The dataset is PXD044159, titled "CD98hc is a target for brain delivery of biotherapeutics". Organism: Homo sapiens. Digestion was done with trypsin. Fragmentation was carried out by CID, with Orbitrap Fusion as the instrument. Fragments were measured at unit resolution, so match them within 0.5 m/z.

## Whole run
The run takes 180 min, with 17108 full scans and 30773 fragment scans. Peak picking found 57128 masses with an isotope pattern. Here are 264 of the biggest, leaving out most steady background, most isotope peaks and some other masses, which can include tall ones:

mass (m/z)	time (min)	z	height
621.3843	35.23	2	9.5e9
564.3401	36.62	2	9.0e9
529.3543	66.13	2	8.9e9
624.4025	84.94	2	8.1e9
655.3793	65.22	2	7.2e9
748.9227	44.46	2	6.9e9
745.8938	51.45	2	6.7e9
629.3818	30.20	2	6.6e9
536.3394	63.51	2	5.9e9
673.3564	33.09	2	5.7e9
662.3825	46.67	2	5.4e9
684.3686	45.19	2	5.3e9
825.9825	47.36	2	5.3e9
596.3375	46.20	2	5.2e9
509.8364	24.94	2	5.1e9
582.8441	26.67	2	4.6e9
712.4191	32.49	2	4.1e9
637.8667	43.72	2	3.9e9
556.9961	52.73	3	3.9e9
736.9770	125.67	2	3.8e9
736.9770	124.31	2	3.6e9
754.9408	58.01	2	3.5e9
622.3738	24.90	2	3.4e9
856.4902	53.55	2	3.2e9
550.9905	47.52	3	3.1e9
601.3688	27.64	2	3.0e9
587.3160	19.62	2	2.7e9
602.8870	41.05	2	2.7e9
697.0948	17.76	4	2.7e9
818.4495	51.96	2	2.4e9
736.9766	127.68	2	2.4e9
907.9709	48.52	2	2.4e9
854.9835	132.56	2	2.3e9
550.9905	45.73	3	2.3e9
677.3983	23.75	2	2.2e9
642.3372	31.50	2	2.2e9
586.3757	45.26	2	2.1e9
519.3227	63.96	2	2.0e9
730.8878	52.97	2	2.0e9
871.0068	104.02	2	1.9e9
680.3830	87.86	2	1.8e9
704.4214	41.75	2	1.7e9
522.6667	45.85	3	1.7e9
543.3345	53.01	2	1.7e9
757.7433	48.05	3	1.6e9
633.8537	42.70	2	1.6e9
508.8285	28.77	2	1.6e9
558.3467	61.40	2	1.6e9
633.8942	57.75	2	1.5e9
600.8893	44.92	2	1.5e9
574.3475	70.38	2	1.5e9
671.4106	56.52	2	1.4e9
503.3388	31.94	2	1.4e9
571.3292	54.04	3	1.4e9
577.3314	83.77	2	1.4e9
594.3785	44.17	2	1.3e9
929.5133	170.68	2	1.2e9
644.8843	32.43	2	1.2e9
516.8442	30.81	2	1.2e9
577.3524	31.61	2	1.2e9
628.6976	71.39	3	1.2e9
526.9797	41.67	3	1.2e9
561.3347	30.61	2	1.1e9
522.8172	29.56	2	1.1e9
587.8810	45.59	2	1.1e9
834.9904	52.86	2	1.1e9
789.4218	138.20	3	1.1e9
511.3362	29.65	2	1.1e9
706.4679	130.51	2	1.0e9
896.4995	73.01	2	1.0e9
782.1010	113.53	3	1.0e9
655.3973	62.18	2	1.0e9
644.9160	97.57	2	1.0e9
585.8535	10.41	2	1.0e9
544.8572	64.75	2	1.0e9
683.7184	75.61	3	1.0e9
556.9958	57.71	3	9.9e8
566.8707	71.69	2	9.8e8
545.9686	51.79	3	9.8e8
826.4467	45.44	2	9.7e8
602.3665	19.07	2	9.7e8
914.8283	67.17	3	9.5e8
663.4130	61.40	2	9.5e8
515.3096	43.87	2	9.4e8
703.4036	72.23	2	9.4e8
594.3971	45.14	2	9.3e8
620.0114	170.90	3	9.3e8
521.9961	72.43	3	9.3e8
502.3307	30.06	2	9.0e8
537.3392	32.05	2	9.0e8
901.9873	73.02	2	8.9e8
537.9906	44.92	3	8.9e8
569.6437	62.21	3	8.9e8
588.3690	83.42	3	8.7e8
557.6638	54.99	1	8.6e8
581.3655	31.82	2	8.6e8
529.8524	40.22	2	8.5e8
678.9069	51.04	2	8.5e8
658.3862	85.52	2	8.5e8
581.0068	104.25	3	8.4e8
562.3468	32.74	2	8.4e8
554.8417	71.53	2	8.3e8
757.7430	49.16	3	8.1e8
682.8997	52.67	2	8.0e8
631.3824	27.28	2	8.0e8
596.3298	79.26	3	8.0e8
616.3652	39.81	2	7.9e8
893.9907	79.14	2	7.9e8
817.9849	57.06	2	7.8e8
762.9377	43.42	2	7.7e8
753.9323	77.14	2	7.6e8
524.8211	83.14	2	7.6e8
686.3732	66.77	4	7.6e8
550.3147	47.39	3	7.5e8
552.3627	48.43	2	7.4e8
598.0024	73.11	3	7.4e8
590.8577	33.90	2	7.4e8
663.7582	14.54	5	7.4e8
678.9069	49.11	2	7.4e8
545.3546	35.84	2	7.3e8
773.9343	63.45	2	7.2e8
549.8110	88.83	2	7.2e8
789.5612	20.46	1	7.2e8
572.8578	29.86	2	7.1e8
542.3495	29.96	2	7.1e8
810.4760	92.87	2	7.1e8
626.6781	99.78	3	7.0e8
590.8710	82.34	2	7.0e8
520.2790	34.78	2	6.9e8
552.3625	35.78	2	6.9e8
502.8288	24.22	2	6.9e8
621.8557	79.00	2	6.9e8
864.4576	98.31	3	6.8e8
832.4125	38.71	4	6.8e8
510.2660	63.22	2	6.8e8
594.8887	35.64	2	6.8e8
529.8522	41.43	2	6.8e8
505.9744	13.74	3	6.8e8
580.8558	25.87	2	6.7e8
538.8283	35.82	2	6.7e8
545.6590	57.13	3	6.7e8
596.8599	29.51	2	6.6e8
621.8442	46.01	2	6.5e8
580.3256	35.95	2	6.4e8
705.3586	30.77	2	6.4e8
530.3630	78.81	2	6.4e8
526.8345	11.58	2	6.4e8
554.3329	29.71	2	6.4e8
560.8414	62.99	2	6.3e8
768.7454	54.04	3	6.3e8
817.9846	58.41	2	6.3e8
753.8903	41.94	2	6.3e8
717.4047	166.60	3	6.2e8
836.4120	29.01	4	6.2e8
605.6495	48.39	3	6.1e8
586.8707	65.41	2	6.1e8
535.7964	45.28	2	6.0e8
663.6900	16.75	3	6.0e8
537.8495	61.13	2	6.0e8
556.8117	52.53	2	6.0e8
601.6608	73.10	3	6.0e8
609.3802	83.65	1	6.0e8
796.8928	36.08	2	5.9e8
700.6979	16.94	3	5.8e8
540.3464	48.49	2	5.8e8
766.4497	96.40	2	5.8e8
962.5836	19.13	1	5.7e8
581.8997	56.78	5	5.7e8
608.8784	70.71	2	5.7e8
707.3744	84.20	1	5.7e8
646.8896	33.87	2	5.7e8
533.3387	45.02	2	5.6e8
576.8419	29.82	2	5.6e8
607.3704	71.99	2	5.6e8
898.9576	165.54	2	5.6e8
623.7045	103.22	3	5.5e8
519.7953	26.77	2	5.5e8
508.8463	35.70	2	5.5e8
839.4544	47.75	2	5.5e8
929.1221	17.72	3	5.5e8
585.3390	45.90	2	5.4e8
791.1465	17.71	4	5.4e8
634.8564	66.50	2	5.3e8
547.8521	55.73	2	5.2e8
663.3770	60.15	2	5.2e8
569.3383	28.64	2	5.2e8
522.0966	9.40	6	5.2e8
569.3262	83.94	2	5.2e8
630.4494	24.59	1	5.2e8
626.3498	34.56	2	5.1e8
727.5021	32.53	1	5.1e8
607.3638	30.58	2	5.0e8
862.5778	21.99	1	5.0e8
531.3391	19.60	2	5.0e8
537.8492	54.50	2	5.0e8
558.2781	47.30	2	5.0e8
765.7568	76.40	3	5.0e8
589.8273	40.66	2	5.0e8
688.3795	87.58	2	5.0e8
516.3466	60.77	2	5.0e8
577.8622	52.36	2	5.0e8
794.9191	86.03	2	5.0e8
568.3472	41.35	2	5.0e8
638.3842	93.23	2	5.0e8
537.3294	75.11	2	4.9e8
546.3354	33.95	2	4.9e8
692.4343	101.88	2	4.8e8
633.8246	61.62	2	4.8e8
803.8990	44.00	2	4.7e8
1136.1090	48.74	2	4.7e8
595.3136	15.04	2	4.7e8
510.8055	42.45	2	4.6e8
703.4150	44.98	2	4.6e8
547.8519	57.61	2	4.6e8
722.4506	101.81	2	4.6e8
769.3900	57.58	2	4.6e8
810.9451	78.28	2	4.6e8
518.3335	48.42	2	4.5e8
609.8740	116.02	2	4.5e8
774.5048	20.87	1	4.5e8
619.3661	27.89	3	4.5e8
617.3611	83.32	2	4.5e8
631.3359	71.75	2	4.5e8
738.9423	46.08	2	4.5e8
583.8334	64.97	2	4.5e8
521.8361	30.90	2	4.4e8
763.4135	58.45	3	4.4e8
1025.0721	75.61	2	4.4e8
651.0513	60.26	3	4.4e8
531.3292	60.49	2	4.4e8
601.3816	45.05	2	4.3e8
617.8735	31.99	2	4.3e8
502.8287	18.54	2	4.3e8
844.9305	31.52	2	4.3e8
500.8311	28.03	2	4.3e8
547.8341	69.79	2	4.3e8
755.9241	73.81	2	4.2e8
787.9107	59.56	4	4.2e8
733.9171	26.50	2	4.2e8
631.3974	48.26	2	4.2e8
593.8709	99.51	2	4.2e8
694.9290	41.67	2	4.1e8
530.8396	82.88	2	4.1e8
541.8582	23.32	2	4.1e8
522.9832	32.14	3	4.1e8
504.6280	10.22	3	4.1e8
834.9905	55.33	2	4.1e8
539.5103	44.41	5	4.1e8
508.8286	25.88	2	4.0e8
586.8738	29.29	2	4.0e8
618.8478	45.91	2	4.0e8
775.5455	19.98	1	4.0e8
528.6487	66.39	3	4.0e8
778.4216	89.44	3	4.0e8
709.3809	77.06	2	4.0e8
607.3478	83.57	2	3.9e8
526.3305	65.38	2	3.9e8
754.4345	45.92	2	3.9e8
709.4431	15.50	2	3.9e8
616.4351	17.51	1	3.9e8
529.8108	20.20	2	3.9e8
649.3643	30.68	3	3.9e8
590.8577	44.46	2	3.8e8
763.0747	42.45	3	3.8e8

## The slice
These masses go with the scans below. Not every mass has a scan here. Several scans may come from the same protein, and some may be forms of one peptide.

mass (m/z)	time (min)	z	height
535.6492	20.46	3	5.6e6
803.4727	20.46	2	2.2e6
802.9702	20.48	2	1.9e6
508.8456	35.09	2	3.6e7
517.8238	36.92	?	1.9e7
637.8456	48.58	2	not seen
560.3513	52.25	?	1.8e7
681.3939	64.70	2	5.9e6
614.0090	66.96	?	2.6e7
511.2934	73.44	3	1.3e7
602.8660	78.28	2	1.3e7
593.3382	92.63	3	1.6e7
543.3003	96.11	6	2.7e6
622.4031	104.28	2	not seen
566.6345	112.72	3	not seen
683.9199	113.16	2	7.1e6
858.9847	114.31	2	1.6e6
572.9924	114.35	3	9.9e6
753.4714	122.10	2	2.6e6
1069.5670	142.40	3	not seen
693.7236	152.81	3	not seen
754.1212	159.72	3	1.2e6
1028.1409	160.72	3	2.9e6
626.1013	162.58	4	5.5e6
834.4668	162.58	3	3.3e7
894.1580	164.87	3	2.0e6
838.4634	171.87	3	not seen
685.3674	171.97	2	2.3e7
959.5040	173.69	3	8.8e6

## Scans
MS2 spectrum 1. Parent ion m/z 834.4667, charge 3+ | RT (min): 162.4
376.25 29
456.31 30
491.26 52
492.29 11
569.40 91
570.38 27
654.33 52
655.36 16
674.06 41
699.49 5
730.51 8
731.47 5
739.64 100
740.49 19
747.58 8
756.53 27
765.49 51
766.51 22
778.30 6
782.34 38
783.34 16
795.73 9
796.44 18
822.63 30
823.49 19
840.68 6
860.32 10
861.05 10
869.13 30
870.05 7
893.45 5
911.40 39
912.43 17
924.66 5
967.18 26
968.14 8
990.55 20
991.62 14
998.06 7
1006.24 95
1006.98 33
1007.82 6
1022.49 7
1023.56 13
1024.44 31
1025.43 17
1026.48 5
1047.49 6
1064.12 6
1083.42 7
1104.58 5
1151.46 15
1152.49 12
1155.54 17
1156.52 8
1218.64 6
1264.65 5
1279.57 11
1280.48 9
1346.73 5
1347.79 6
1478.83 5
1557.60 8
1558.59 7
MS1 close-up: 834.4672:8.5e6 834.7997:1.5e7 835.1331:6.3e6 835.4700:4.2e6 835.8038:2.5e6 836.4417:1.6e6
Putative IDs: {"[TMT6plex]-LILPVGPAGGNQMLEQYDK[TMT6plex]": "99%"}
From: Protein-L-isoaspartate(D-aspartate) O-methyltransferase (PCMT1, P22061)
Labelled peaks: 376.25 is y1, 456.31 is b2, 491.26 is y2, 492.29 is y2 iso1, 569.40 is b3, 570.38 is b3 iso1, 654.33 is y3, 655.36 is y3 iso1, 674.06 is b12^2+, 699.49 is y9^2+, 730.51 is b13-H2O^2+, 739.64 is b13^2+, 756.53 is y11^2+, 765.49 is b5, 766.51 is b5 iso1, 782.34 is y4, 783.34 is y4 iso1, 796.44 is b14^2+, 822.63 is b6, 823.49 is b6 iso1, 869.13 is y14^2+, 893.45 is y5-H2O, 911.40 is y5, 912.43 is y5 iso1, 924.66 is b16^2+, 967.18 is y16^2+, 990.55 is b8, 991.62 is b8 iso1, 1006.24 is b17^2+, 1023.56 is y17^2+, 1024.44 is y6, 1025.43 is y6 iso1, 1047.49 is b9, 1104.58 is b10, 1155.54 is y7, 1156.52 is y7 iso1, 1218.64 is b11, 1346.73 is b12, 1347.79 is b12 iso1

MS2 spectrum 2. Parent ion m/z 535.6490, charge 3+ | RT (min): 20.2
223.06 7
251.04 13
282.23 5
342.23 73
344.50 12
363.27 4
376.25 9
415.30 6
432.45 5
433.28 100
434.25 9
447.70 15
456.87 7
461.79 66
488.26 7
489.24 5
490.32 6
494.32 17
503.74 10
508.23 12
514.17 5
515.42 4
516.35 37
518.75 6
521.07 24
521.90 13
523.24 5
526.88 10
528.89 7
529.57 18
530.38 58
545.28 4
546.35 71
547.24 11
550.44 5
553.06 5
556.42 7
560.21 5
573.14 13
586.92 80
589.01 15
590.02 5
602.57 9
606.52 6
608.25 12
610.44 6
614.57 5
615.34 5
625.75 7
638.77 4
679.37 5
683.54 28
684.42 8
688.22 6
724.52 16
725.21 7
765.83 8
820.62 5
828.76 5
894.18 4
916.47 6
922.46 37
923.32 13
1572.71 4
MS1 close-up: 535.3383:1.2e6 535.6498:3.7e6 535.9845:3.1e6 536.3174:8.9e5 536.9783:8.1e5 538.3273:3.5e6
Putative IDs: {"[TMT6plex]-YTPPPHHIGK[TMT6plex]": "99%"}
From: NADH dehydrogenase [ubiquinone] iron-sulfur protein 5 (NDUFS5, O43920)
Labelled peaks: 342.23 is y4^2+, 376.25 is y1, 415.30 is y2-H2O, 433.28 is y2, 434.25 is y2 iso1, 461.79 is b6^2+, 494.32 is b2, 508.23 is y7^2+, 530.38 is b7^2+, 546.35 is y3, 547.24 is y3 iso1, 556.42 is y8^2+, 586.92 is b8^2+, 683.54 is y4, 684.42 is y4 iso1, 820.62 is y5, 922.46 is b6, 923.32 is b6 iso1

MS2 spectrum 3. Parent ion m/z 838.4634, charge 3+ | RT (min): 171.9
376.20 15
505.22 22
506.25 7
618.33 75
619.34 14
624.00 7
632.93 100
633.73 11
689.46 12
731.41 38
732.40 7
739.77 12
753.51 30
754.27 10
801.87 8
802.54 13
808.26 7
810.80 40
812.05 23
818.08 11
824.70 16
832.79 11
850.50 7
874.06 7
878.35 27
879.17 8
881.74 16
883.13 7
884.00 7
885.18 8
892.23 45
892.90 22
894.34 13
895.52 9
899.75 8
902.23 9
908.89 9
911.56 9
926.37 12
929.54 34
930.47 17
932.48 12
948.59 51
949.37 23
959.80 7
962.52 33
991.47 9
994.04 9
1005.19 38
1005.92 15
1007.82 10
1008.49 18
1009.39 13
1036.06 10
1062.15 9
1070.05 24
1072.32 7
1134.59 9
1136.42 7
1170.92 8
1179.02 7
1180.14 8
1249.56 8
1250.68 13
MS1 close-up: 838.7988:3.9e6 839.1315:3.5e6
Putative IDs: {"[TMT6plex]-YRGPGIFEDLQNYILEK[TMT6plex]": "99%"}
From: Thioredoxin-related transmembrane protein 4 (TMX4, Q9H1E5)
Labelled peaks: 376.20 is y1, 505.22 is y2, 506.25 is y2 iso1, 618.33 is y3, 619.34 is y3 iso1, 632.93 is b9^2+, 689.46 is b10^2+, 731.41 is y4, 753.51 is b11^2+, 810.80 is b12^2+, 892.23 is b13^2+, 894.34 is y5, 895.52 is y5 iso1, 948.59 is b14^2+, 991.47 is y6-NH3, 1005.19 is b15^2+, 1008.49 is y6, 1009.39 is y6 iso1, 1070.05 is b16^2+, 1249.56 is y8

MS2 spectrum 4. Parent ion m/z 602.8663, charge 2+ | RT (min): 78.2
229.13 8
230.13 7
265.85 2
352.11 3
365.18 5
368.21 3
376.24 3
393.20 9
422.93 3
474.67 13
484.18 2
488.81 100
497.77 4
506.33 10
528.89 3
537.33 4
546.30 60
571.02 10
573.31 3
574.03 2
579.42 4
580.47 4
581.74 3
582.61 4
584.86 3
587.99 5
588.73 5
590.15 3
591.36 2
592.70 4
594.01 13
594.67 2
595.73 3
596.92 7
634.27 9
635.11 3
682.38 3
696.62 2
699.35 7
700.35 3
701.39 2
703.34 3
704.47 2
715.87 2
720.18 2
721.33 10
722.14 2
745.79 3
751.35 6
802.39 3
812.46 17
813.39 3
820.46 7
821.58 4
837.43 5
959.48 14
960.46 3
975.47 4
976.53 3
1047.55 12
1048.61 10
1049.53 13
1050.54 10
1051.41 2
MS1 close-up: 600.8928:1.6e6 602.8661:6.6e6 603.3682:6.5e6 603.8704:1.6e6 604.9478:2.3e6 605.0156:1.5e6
Putative IDs: {"[TMT6plex]-YLQSVRPL": "99%"}
From: Carnitine O-palmitoyltransferase 1, liver isoform (CPT1A, P50416)
Labelled peaks: 229.13 is y2, 365.18 is a1, 368.21 is y3-NH3, 393.20 is b1, 488.81 is b6^2+, 506.33 is b2, 594.01 is parent-H2O^2+, 634.27 is b3, 635.11 is b3 iso1, 682.38 is y6-NH3, 699.35 is y6, 700.35 is y6 iso1, 703.34 is b4-H2O, 721.33 is b4, 722.14 is b4 iso1, 802.39 is b5-H2O, 812.46 is y7, 813.39 is y7 iso1, 820.46 is b5, 821.58 is b5 iso1, 959.48 is b6-NH3, 960.46 is b6-NH3 iso1

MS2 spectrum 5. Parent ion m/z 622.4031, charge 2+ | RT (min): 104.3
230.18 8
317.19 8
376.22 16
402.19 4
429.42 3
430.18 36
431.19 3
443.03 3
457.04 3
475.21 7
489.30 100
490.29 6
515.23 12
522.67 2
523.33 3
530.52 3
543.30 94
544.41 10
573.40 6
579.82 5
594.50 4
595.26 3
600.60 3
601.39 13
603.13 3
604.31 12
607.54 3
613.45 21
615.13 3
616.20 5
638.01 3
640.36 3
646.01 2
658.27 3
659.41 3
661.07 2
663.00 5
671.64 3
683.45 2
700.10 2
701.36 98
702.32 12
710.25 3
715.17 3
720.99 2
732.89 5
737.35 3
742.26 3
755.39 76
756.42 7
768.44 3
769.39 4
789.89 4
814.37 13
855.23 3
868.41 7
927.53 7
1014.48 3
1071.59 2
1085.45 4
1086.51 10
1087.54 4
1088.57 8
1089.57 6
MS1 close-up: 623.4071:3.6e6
Putative IDs: {"[TMT6plex]-SLIPDIK[TMT6plex]": "99%"}
From: Apoptotic chromatin condensation inducer in the nucleus (ACIN1, Q9UKV3)
Labelled peaks: 317.19 is b1, 376.22 is y1, 402.19 is a2, 430.18 is b2, 431.19 is b2 iso1, 489.30 is y2, 490.29 is y2 iso1, 515.23 is a3, 543.30 is b3, 544.41 is b3 iso1, 604.31 is y3, 613.45 is parent-H2O^2+, 640.36 is b4, 683.45 is y4-H2O, 701.36 is y4, 702.32 is y4 iso1, 737.35 is b5-H2O, 755.39 is b5, 756.42 is b5 iso1, 814.37 is y5, 868.41 is b6, 927.53 is y6

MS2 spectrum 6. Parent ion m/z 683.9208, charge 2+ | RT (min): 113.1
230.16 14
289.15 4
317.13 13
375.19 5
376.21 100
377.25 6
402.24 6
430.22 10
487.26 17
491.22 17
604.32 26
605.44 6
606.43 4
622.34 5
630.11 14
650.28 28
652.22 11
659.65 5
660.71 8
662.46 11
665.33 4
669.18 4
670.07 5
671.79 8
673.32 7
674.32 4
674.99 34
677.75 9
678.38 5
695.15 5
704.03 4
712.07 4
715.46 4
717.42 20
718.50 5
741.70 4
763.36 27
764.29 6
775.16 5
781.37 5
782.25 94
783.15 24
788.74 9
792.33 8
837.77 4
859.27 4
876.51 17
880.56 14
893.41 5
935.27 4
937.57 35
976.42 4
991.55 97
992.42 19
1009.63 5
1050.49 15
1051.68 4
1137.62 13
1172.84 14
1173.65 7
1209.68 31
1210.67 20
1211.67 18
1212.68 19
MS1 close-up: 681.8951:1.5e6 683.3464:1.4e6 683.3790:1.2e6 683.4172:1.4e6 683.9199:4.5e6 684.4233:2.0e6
Putative IDs: {"[TMT6plex]-SLGYLLDK[TMT6plex]": "99%"}
From: Sodium/hydrogen exchanger 1 (SLC9A1, P19634)
Labelled peaks: 289.15 is a1, 317.13 is b1, 376.21 is y1, 377.25 is y1 iso1, 402.24 is a2, 430.22 is b2, 487.26 is b3, 491.22 is y2, 604.32 is y3, 605.44 is y3 iso1, 622.34 is a4, 650.28 is b4, 674.99 is parent-H2O^2+, 717.42 is y4, 718.50 is y4 iso1, 763.36 is b5, 764.29 is b5 iso1, 876.51 is b6, 880.56 is y5, 937.57 is y6, 991.55 is b7, 992.42 is b7 iso1, 1050.49 is y7, 1051.68 is y7 iso1

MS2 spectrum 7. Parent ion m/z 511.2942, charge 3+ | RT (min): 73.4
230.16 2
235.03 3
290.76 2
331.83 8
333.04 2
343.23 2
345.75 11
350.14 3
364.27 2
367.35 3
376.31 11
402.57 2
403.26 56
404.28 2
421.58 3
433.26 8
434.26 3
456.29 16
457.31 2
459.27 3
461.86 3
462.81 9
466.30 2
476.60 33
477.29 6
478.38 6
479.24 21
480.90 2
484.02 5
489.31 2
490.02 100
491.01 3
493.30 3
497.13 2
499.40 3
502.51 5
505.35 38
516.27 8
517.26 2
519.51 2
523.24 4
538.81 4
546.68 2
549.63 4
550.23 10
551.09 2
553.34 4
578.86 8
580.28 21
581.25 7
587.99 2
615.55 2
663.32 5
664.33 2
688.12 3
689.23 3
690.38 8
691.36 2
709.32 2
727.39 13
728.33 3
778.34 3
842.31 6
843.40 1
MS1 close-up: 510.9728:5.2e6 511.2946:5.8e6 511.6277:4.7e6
Putative IDs: {"[TMT6plex]-LIPHDFGM[Oxidation]K[TMT6plex]": "99%"}
From: Poly [ADP-ribose] polymerase 1 (PARP1, P09874)
Labelled peaks: 343.23 is b1, 345.75 is b4^2+, 376.31 is y1, 403.26 is b5^2+, 456.29 is b2, 457.31 is b2 iso1, 476.60 is b6^2+, 490.02 is y6^2+, 523.24 is y2, 538.81 is y7^2+, 553.34 is b3, 578.86 is b8^2+, 580.28 is y3, 581.25 is y3 iso1, 690.38 is b4, 691.36 is b4 iso1, 727.39 is y4, 728.33 is y4 iso1, 842.31 is y5, 843.40 is y5 iso1

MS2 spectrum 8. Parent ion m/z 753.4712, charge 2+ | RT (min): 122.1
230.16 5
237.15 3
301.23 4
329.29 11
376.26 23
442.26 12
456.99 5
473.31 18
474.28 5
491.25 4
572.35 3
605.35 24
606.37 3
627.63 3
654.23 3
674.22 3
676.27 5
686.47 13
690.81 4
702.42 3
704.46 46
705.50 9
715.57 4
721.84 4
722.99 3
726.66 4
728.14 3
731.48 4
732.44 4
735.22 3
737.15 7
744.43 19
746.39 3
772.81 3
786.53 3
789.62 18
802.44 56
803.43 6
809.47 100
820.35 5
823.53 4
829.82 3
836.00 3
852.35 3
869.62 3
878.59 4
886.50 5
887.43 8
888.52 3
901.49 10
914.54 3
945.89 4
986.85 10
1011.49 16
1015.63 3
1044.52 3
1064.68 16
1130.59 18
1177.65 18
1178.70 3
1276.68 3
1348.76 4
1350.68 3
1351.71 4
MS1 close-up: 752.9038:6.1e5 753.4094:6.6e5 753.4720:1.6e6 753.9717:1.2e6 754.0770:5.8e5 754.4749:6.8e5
Putative IDs: {"[TMT6plex]-VIYVPLTDK[TMT6plex]": "99%"}
From: Protein-L-isoaspartate(D-aspartate) O-methyltransferase (PCMT1, P22061)
Labelled peaks: 301.23 is a1, 329.29 is b1, 376.26 is y1, 442.26 is b2, 473.31 is y2-H2O, 491.25 is y2, 605.35 is b3, 606.37 is b3 iso1, 686.47 is b4-H2O, 704.46 is b4, 744.43 is parent-H2O^2+, 802.44 is y5, 803.43 is y5 iso1, 901.49 is y6, 914.54 is b6, 1015.63 is b7, 1064.68 is y7, 1130.59 is b8, 1177.65 is y8, 1178.70 is y8 iso1

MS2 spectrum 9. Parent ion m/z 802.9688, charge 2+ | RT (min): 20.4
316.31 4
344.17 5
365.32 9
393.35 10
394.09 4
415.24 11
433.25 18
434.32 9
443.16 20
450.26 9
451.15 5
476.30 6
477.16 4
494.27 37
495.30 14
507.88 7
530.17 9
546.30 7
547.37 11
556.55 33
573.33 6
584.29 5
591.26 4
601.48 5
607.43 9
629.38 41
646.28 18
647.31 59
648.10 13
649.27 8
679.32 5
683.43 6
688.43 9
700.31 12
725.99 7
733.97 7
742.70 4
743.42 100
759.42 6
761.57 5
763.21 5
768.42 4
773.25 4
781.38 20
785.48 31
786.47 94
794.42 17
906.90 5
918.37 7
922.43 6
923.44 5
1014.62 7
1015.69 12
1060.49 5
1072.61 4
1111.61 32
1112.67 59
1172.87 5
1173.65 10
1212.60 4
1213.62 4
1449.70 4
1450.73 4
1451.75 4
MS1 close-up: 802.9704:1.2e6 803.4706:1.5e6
Same neutral mass as scan 2, at another charge and at about the same time. The peaks in common include that scan's b2, b6, y2, y3, y4, y7^2+ and y8^2+.
Putative IDs: {"[TMT6plex]-YTPPPHHIGK[TMT6plex]": "99%"}
From: NADH dehydrogenase [ubiquinone] iron-sulfur protein 5 (NDUFS5, O43920)
Labelled peaks: 365.32 is a1, 393.35 is b1, 415.24 is y2-H2O, 433.25 is y2, 476.30 is b2-H2O, 494.27 is b2, 495.30 is b2 iso1, 507.88 is y7^2+, 546.30 is y3, 556.55 is y8^2+, 573.33 is b3-H2O, 591.26 is b3, 683.43 is y4, 688.43 is b4, 768.42 is b5-NH3, 785.48 is b5, 922.43 is b6, 1014.62 is y7, 1111.61 is y8

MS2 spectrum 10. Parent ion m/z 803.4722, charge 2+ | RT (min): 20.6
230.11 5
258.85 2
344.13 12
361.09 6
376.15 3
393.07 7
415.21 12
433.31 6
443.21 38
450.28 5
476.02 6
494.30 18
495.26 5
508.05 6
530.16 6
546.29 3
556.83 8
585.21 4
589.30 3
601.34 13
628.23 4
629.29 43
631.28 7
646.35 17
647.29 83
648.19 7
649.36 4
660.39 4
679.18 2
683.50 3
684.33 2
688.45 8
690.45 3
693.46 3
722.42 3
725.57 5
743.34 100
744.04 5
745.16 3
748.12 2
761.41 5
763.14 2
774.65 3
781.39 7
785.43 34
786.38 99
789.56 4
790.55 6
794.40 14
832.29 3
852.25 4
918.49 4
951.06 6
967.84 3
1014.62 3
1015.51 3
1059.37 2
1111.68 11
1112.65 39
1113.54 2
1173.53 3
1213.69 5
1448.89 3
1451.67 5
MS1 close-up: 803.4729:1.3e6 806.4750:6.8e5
Putative IDs: {"[TMT6plex]-YTPPPHHIGK[TMT6plex] at M+1": "90%"}
From: NADH dehydrogenase [ubiquinone] iron-sulfur protein 5 (NDUFS5, O43920)
Labelled peaks: 376.15 is y1, 415.21 is y2-H2O, 433.31 is y2, 494.30 is b2, 495.26 is b2 iso1, 546.29 is y3, 660.39 is a4, 683.50 is y4, 688.45 is b4, 785.43 is b5, 1014.62 is y7, 1111.68 is y8

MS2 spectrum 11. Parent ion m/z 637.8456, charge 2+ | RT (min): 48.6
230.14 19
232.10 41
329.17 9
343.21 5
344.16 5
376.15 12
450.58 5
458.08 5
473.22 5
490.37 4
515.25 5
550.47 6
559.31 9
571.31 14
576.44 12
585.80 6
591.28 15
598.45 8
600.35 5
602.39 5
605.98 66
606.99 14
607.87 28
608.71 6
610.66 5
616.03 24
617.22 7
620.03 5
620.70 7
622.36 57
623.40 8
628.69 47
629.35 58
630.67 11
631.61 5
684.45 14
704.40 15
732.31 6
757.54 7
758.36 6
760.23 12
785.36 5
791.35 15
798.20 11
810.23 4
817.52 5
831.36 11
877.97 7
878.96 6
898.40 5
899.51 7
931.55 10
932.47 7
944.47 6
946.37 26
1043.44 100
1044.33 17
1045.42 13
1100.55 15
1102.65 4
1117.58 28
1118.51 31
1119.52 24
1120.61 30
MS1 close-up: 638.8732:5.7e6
Putative IDs: {"[TMT6plex]-VWLYHDGR": "95%"}
From: Carnitine O-palmitoyltransferase 1, liver isoform (CPT1A, P50416)
Labelled peaks: 232.10 is y2, 329.17 is b1, 515.25 is b2, 600.35 is a3, 628.69 is parent-H2O^2+, 760.23 is y6, 791.35 is b4, 946.37 is y7, 1043.44 is b6, 1044.33 is b6 iso1, 1100.55 is b7

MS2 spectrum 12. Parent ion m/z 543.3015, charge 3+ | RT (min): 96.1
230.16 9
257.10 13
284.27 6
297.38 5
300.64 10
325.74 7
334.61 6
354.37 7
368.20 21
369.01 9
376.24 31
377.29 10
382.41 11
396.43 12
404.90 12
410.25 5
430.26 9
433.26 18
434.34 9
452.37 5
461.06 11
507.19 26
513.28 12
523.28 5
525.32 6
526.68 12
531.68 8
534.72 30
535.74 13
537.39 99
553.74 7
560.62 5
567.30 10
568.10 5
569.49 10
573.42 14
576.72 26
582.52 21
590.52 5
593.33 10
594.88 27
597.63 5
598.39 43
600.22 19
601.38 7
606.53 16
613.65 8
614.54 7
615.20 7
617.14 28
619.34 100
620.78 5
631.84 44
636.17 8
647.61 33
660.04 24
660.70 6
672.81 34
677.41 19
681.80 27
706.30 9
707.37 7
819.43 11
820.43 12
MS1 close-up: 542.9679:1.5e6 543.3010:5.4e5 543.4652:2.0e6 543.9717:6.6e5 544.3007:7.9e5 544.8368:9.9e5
Putative IDs: no reliable match

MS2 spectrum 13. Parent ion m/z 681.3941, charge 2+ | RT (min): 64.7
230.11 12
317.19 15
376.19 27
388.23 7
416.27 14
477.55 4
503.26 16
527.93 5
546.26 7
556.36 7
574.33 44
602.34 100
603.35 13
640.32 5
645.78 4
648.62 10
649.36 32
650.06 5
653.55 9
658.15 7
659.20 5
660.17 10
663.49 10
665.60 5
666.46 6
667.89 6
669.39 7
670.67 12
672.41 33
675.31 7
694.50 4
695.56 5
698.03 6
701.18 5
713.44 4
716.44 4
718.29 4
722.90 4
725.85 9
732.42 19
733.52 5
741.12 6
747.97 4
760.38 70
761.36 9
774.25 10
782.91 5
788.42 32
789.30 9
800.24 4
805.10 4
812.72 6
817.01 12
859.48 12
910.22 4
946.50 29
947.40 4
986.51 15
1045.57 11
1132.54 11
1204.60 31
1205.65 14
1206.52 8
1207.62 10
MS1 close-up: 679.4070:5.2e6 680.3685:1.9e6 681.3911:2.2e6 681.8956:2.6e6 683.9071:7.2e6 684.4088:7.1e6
Putative IDs: {"[TMT6plex]-SVSAWPEK[TMT6plex]": "99%"}
From: Cytosolic non-specific dipeptidase (CNDP2, Q96KP4)
Labelled peaks: 317.19 is b1, 376.19 is y1, 388.23 is a2, 416.27 is b2, 503.26 is b3, 556.36 is b4-H2O, 574.33 is b4, 602.34 is y3, 603.35 is y3 iso1, 672.41 is parent-H2O^2+, 732.42 is a5, 760.38 is b5, 761.36 is b5 iso1, 788.42 is y4, 789.30 is y4 iso1, 859.48 is y5, 946.50 is y6, 947.40 is y6 iso1, 986.51 is b7, 1045.57 is y7

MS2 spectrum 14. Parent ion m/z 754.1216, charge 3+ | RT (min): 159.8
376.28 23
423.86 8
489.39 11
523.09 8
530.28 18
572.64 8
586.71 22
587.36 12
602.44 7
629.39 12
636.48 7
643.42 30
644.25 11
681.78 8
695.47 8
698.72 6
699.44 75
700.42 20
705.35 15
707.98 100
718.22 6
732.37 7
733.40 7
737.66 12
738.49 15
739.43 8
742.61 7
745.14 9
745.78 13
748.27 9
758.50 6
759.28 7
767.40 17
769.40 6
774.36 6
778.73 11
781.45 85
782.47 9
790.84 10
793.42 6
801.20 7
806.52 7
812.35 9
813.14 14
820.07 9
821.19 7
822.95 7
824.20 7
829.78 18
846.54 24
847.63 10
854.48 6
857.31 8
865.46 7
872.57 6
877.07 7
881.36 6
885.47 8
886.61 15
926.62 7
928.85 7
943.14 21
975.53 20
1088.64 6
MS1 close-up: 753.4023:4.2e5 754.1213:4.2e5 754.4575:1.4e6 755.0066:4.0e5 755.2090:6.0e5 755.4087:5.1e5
Putative IDs: {"[TMT6plex]-PQIHPQEIIEFPILK[TMT6plex]": "99%"}
From: ERI1 exoribonuclease 3 (ERI3, O43414)
Labelled peaks: 376.28 is y1, 423.86 is y5^2+, 489.39 is y2, 530.28 is b7^2+, 586.71 is b8^2+, 602.44 is y3, 643.42 is b9^2+, 699.44 is y4, 700.42 is y4 iso1, 705.35 is b4, 707.98 is b10^2+, 748.27 is parent-H2O^3+, 778.73 is y11^2+, 781.45 is b11^2+, 829.78 is b12^2+, 846.54 is y5, 847.63 is y5 iso1, 886.61 is b13^2+, 943.14 is b14^2+, 975.53 is y6, 1088.64 is y7

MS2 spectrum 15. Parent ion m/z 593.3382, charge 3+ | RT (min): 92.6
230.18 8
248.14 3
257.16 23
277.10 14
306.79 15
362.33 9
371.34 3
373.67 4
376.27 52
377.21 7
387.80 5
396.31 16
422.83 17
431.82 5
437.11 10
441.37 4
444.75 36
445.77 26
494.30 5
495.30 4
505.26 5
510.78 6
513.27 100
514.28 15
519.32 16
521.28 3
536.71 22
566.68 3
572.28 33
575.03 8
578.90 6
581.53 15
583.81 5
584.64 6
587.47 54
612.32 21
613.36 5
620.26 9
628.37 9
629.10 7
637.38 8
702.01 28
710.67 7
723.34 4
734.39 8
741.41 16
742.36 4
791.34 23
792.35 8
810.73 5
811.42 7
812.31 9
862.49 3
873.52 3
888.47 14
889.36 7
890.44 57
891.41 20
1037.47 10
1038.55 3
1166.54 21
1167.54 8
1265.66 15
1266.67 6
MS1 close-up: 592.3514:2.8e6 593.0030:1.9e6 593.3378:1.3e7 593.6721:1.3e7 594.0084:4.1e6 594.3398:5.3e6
Putative IDs: {"[TMT6plex]-GSFVNGVFEVHK[TMT6plex]": "99%"}
From: Gamma-interferon-inducible protein 16 (IFI16, Q16666)
Labelled peaks: 257.16 is y2^2+, 306.79 is y3^2+, 371.34 is y4^2+, 376.27 is y1, 377.21 is y1 iso1, 396.31 is b6^2+, 444.75 is y5^2+, 494.30 is y6^2+, 513.27 is y2, 514.28 is y2 iso1, 519.32 is b8^2+, 521.28 is b3, 575.03 is b9-H2O^2+, 583.81 is b9^2+, 587.47 is parent-H2O^3+, 612.32 is y3, 613.36 is y3 iso1, 620.26 is b4 or y9-H2O^2+, 702.01 is b11^2+, 723.34 is y4-H2O, 734.39 is b5, 741.41 is y4, 742.36 is y4 iso1, 791.34 is b6, 792.35 is b6 iso1, 888.47 is y5, 889.36 is y5 iso1, 890.44 is b7, 891.41 is b7 iso1, 1037.47 is b8, 1038.55 is b8 iso1, 1166.54 is b9, 1167.54 is b9 iso1, 1265.66 is b10, 1266.67 is b10 iso1

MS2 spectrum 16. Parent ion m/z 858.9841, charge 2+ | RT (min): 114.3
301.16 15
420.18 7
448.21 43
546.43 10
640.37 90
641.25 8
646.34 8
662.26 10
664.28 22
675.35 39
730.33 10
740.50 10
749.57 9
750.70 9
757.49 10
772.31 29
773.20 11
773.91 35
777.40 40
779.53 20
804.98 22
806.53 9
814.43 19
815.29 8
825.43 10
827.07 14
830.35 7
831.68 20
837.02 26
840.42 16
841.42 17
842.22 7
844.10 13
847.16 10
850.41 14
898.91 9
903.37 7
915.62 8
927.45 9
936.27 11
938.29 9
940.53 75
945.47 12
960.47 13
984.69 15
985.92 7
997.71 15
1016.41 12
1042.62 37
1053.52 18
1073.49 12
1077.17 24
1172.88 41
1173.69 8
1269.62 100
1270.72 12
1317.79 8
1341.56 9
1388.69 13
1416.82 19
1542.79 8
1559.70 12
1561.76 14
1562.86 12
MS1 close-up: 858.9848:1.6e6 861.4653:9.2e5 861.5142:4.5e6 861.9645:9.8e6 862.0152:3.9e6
Putative IDs: {"[TMT6plex]-AFPVLGIDYTHVR": "99%"}
From: Sodium/hydrogen exchanger 1 (SLC9A1, P19634)
Labelled peaks: 301.16 is b1, 420.18 is a2, 448.21 is b2, 675.35 is y5, 757.49 is b5, 772.31 is y6-H2O, 773.20 is y6-H2O iso1, 814.43 is b6, 815.29 is b6 iso1, 903.37 is y7, 927.45 is b7, 960.47 is y8, 1042.62 is b8, 1073.49 is y9, 1269.62 is y11, 1270.72 is y11 iso1, 1416.82 is y12, 1542.79 is b12

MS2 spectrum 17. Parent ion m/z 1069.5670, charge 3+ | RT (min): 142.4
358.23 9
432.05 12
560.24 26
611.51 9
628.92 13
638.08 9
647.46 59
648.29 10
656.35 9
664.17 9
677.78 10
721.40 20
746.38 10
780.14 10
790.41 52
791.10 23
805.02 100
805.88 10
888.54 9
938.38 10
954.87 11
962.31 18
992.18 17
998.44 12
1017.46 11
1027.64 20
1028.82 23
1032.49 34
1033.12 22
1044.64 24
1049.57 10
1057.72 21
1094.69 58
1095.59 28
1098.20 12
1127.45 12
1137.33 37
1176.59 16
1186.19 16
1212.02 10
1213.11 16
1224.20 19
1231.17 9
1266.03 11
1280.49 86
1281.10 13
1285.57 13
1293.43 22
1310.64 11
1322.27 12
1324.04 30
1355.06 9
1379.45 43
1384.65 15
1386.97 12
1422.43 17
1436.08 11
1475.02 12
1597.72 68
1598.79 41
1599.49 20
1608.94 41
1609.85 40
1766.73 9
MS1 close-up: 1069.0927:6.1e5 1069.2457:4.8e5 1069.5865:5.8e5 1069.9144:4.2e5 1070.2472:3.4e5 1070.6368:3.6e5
Putative IDs: {"[TMT6plex]-Q[Deamidated]PSWDPSPVSSTVPAPSPLSAAAVSPSK[TMT6plex]": "30%", "[TMT6plex]-QPSWDPSPVSSTVPAPSPLSAAAVSPSK[TMT6plex] at M+1": "5%"}
From: Reticulon-4 (RTN4, Q9NQC3), if the peptide is right
Labelled peaks under the best match: 358.23 is y1-H2O, 560.24 is y3, 628.92 is y11^2+, 647.46 is y4, 648.29 is y4 iso1, 746.38 is y5, 805.02 is y15^2+, 888.54 is y7, 992.18 is y19^2+, 1280.49 is b24^2+, 1324.04 is b25^2+, 1608.94 is y15, 1609.85 is y15 iso1, 1766.73 is b15

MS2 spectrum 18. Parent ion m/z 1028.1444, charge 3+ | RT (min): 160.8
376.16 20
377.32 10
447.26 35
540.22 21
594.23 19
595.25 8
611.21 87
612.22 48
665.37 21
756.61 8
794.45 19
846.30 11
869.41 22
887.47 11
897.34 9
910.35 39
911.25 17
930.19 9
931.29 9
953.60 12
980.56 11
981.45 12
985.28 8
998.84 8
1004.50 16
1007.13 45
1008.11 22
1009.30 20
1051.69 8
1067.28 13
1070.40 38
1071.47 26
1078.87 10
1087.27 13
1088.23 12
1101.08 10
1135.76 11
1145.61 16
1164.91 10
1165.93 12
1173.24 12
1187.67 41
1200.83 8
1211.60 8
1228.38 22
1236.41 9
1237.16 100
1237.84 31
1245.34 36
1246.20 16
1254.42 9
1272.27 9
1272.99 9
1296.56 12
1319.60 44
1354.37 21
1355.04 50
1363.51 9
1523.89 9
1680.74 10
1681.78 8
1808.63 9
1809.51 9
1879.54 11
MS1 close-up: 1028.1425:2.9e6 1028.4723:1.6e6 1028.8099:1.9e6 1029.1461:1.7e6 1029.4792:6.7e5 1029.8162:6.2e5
Putative IDs: {"[TMT6plex]-FYAP[Oxidation]WC[Carbamidomethyl]PSC[Carbamidomethyl]QQTDSEWEAFAK[TMT6plex]": "60%", "[TMT6plex]-FYAPW[Oxidation]C[Carbamidomethyl]PSC[Carbamidomethyl]QQTDSEWEAFAK[TMT6plex]": "30%"}
From: Thioredoxin-related transmembrane protein 4 (TMX4, Q9H1E5)
Labelled peaks under the best match: 376.16 is y1, 447.26 is y2, 540.22 is b2, 594.23 is y3, 595.25 is y3 iso1, 611.21 is b3, 665.37 is y4, 794.45 is y5, 910.35 is b5, 911.25 is b5 iso1, 980.56 is y6, 998.84 is y15-NH3^2+, 1007.13 is y15^2+, 1051.69 is b15^2+, 1070.40 is b6, 1071.47 is b6 iso1, 1087.27 is y16^2+, 1245.34 is b18^2+, 1254.42 is b8, 1272.27 is y19^2+, 1354.37 is b20^2+

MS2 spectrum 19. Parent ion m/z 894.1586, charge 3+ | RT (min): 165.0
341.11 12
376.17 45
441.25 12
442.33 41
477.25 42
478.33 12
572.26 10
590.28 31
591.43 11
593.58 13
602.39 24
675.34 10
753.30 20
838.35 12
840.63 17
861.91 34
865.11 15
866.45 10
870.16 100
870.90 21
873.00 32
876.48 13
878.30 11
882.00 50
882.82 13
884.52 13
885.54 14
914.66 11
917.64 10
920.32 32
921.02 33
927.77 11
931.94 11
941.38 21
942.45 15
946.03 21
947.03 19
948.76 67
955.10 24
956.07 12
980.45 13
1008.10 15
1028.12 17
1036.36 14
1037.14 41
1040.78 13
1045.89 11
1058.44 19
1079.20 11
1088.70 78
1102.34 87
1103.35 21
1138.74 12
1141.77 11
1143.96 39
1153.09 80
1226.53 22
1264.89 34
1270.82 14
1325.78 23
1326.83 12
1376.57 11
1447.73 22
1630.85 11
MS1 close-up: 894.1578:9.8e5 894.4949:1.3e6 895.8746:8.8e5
Putative IDs: {"[TMT6plex]-LVPNM[Oxidation]TPEVVGEQ[Deamidated]VTSYLTK[TMT6plex]": "55%", "[TMT6plex]-LVPNM[Oxidation]TPEVVGEQVTSYLTK[TMT6plex] at M+1": "15%", "[TMT6plex]-LVPN[Deamidated]M[Oxidation]TPEVVGEQVTSYLTK[TMT6plex]": "15%", "[TMT6plex]-LVP[Oxidation]N[Deamidated]MTPEVVGEQVTSYLTK[TMT6plex]": "10%"}
From: Cytosolic non-specific dipeptidase (CNDP2, Q96KP4)
Labelled peaks under the best match: 376.17 is y1, 442.33 is b2, 477.25 is y2, 478.33 is y2 iso1, 572.26 is y3-H2O, 590.28 is y3, 591.43 is y3 iso1, 753.30 is y4, 870.16 is b14^2+, 921.02 is b15^2+, 931.94 is y15-H2O^2+, 941.38 is y6 or y15^2+, 980.45 is b7-H2O, 1037.14 is b17-H2O^2+, 1045.89 is b17^2+, 1102.34 is b18^2+, 1143.96 is b19-H2O^2+, 1153.09 is b19^2+, 1226.53 is b9, 1325.78 is b10, 1326.83 is b10 iso1

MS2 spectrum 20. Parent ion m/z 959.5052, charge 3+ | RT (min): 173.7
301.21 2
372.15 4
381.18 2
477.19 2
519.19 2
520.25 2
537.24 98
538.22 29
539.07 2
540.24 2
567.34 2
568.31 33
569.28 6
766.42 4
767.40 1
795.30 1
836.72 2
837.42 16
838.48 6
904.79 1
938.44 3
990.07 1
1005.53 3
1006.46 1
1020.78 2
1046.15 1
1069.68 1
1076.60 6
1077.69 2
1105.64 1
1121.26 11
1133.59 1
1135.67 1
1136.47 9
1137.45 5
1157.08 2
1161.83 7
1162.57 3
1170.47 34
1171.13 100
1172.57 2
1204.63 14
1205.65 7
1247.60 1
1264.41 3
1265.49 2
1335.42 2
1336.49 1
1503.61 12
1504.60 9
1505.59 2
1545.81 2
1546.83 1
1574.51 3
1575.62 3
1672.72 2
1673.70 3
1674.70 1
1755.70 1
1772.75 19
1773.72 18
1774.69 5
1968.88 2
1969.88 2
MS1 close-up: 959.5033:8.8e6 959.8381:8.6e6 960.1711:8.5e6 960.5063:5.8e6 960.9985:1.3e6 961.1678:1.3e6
Putative IDs: {"[TMT6plex]-AAPVPTAPAAGAPLMDFGNDFVPPAPR": "99%"}
From: Reticulon-4 (RTN4, Q9NQC3)
Labelled peaks: 372.15 is b2, 537.24 is y5, 538.22 is y5 iso1, 568.31 is b4, 569.28 is b4 iso1, 766.42 is b6, 767.40 is b6 iso1, 837.42 is b7, 838.48 is b7 iso1, 1005.53 is b9, 1006.46 is b9 iso1, 1076.60 is b10, 1077.69 is b10 iso1, 1121.26 is b21^2+, 1133.59 is b11, 1170.47 is b22^2+, 1204.63 is b12, 1205.65 is b12 iso1, 1545.81 is b15, 1546.83 is b15 iso1, 1575.62 is y14, 1672.72 is y15

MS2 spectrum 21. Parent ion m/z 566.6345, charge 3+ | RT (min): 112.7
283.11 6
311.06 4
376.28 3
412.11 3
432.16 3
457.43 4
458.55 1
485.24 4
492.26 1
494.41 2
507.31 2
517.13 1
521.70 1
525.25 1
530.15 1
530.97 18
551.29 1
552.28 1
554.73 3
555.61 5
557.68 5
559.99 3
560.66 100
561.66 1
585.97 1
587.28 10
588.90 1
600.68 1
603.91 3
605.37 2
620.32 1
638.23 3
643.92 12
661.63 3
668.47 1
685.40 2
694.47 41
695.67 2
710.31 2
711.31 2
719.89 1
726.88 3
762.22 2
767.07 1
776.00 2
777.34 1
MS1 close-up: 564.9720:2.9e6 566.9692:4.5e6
Putative IDs: {"FYTLIPHDFGMK[TMT6plex]": "99%"}
From: Poly [ADP-ribose] polymerase 1 (PARP1, P09874)
Labelled peaks: 283.11 is a2, 311.06 is b2, 376.28 is y1, 412.11 is b3, 494.41 is b8^2+, 530.97 is y7^2+, 560.66 is parent-H2O^3+, 587.28 is y8^2+ or b10-H2O^2+, 638.23 is b5, 643.92 is y9^2+, 694.47 is y10^2+, 776.00 is y11^2+

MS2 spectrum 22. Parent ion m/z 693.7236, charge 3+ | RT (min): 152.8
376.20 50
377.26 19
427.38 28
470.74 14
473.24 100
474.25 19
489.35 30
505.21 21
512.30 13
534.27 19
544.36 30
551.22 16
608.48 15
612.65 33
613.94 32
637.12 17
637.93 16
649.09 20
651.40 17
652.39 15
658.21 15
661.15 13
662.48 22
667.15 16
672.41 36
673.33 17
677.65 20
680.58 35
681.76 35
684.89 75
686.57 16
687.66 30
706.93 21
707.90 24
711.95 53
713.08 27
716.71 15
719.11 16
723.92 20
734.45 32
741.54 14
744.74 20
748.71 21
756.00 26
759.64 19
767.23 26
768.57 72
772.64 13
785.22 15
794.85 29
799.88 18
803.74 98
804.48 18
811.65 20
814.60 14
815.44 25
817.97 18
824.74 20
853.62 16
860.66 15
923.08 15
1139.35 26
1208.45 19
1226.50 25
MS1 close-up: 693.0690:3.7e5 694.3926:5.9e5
Putative IDs: {"[TMT6plex]-NFDFEGSLSPVIAPK[TMT6plex]": "90%"}
From: Anaphase-promoting complex subunit 1 (ANAPC1, Q9H1A4)
Labelled peaks: 376.20 is y1, 427.38 is y6^2+, 470.74 is y7^2+, 473.24 is y2, 474.25 is y2 iso1, 544.36 is y3, 613.94 is b9^2+, 662.48 is b10^2+, 687.66 is parent-H2O^3+, 711.95 is b11^2+, 768.57 is b12^2+, 794.85 is y13^2+ or b13-H2O^2+, 803.74 is b13^2+, 853.62 is y6, 1226.50 is b9

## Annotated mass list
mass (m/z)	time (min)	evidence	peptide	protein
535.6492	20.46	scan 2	[TMT6plex]-YTPPPHHIGK[TMT6plex]	NDUFS5
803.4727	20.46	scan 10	[TMT6plex]-YTPPPHHIGK[TMT6plex] at M+1	NDUFS5
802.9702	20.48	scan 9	[TMT6plex]-YTPPPHHIGK[TMT6plex]	NDUFS5
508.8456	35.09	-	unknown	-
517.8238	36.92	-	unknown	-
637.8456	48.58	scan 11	[TMT6plex]-VWLYHDGR	CPT1A
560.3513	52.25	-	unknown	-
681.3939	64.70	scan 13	[TMT6plex]-SVSAWPEK[TMT6plex]	CNDP2
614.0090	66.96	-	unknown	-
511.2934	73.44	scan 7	[TMT6plex]-LIPHDFGM[Oxidation]K[TMT6plex]	PARP1
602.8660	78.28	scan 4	[TMT6plex]-YLQSVRPL	CPT1A
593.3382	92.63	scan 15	[TMT6plex]-GSFVNGVFEVHK[TMT6plex]	IFI16
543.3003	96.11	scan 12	unknown	-
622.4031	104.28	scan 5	[TMT6plex]-SLIPDIK[TMT6plex]	ACIN1
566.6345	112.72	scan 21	FYTLIPHDFGMK[TMT6plex]	PARP1
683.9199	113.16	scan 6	[TMT6plex]-SLGYLLDK[TMT6plex]	SLC9A1
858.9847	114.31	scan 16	[TMT6plex]-AFPVLGIDYTHVR	SLC9A1
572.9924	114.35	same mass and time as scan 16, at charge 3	[TMT6plex]-AFPVLGIDYTHVR	SLC9A1
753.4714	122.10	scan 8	[TMT6plex]-VIYVPLTDK[TMT6plex]	PCMT1
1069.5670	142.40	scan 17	[TMT6plex]-Q[Deamidated]PSWDPSPVSSTVPAPSPLSAAAVSPSK[TMT6plex] (only a guess)	RTN4, if the peptide is right
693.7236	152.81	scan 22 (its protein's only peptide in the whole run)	[TMT6plex]-NFDFEGSLSPVIAPK[TMT6plex]	ANAPC1 (rests on one peptide)
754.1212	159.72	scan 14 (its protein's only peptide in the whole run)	[TMT6plex]-PQIHPQEIIEFPILK[TMT6plex]	ERI3 (rests on one peptide)
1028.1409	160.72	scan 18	[TMT6plex]-FYAP[Oxidation]WC[Carbamidomethyl]PSC[Carbamidomethyl]QQTDSEWEAFAK[TMT6plex] (site uncertain)	TMX4
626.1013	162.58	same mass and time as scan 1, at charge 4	[TMT6plex]-LILPVGPAGGNQMLEQYDK[TMT6plex]	PCMT1
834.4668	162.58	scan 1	[TMT6plex]-LILPVGPAGGNQMLEQYDK[TMT6plex]	PCMT1
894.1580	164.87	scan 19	[TMT6plex]-LVPNM[Oxidation]TPEVVGEQ[Deamidated]VTSYLTK[TMT6plex] (modification uncertain)	CNDP2
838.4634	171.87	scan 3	[TMT6plex]-YRGPGIFEDLQNYILEK[TMT6plex]	TMX4
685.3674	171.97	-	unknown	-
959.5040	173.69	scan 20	[TMT6plex]-AAPVPTAPAAGAPLMDFGNDFVPPAPR	RTN4

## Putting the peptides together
- Scans 1 and 8: 2 peptides of Protein-L-isoaspartate(D-aspartate) O-methyltransferase (PCMT1, P22061). These scans cover residues 179-197 and 211-219 of its 227 residues.
- Scans 3 and 18: 2 peptides of Thioredoxin-related transmembrane protein 4 (TMX4, Q9H1E5). These scans cover residues 59-79 and 122-138 of its 349 residues.
- Scans 4 and 11: 2 peptides of Carnitine O-palmitoyltransferase 1, liver isoform (CPT1A, P50416). These scans cover residues 186-193 and 345-352 of its 773 residues.
- Scans 6 and 16: 2 peptides of Sodium/hydrogen exchanger 1 (SLC9A1, P19634). These scans cover residues 88-100 and 464-471 of its 815 residues.
- Scans 7 and 21: 2 peptides of Poly [ADP-ribose] polymerase 1 (PARP1, P09874). These scans cover residues 736-747 of its 1014 residues.
- Scans 13 and 19: 2 peptides of Cytosolic non-specific dipeptidase (CNDP2, Q96KP4). These scans cover residues 30-37 and 344-363 of its 475 residues.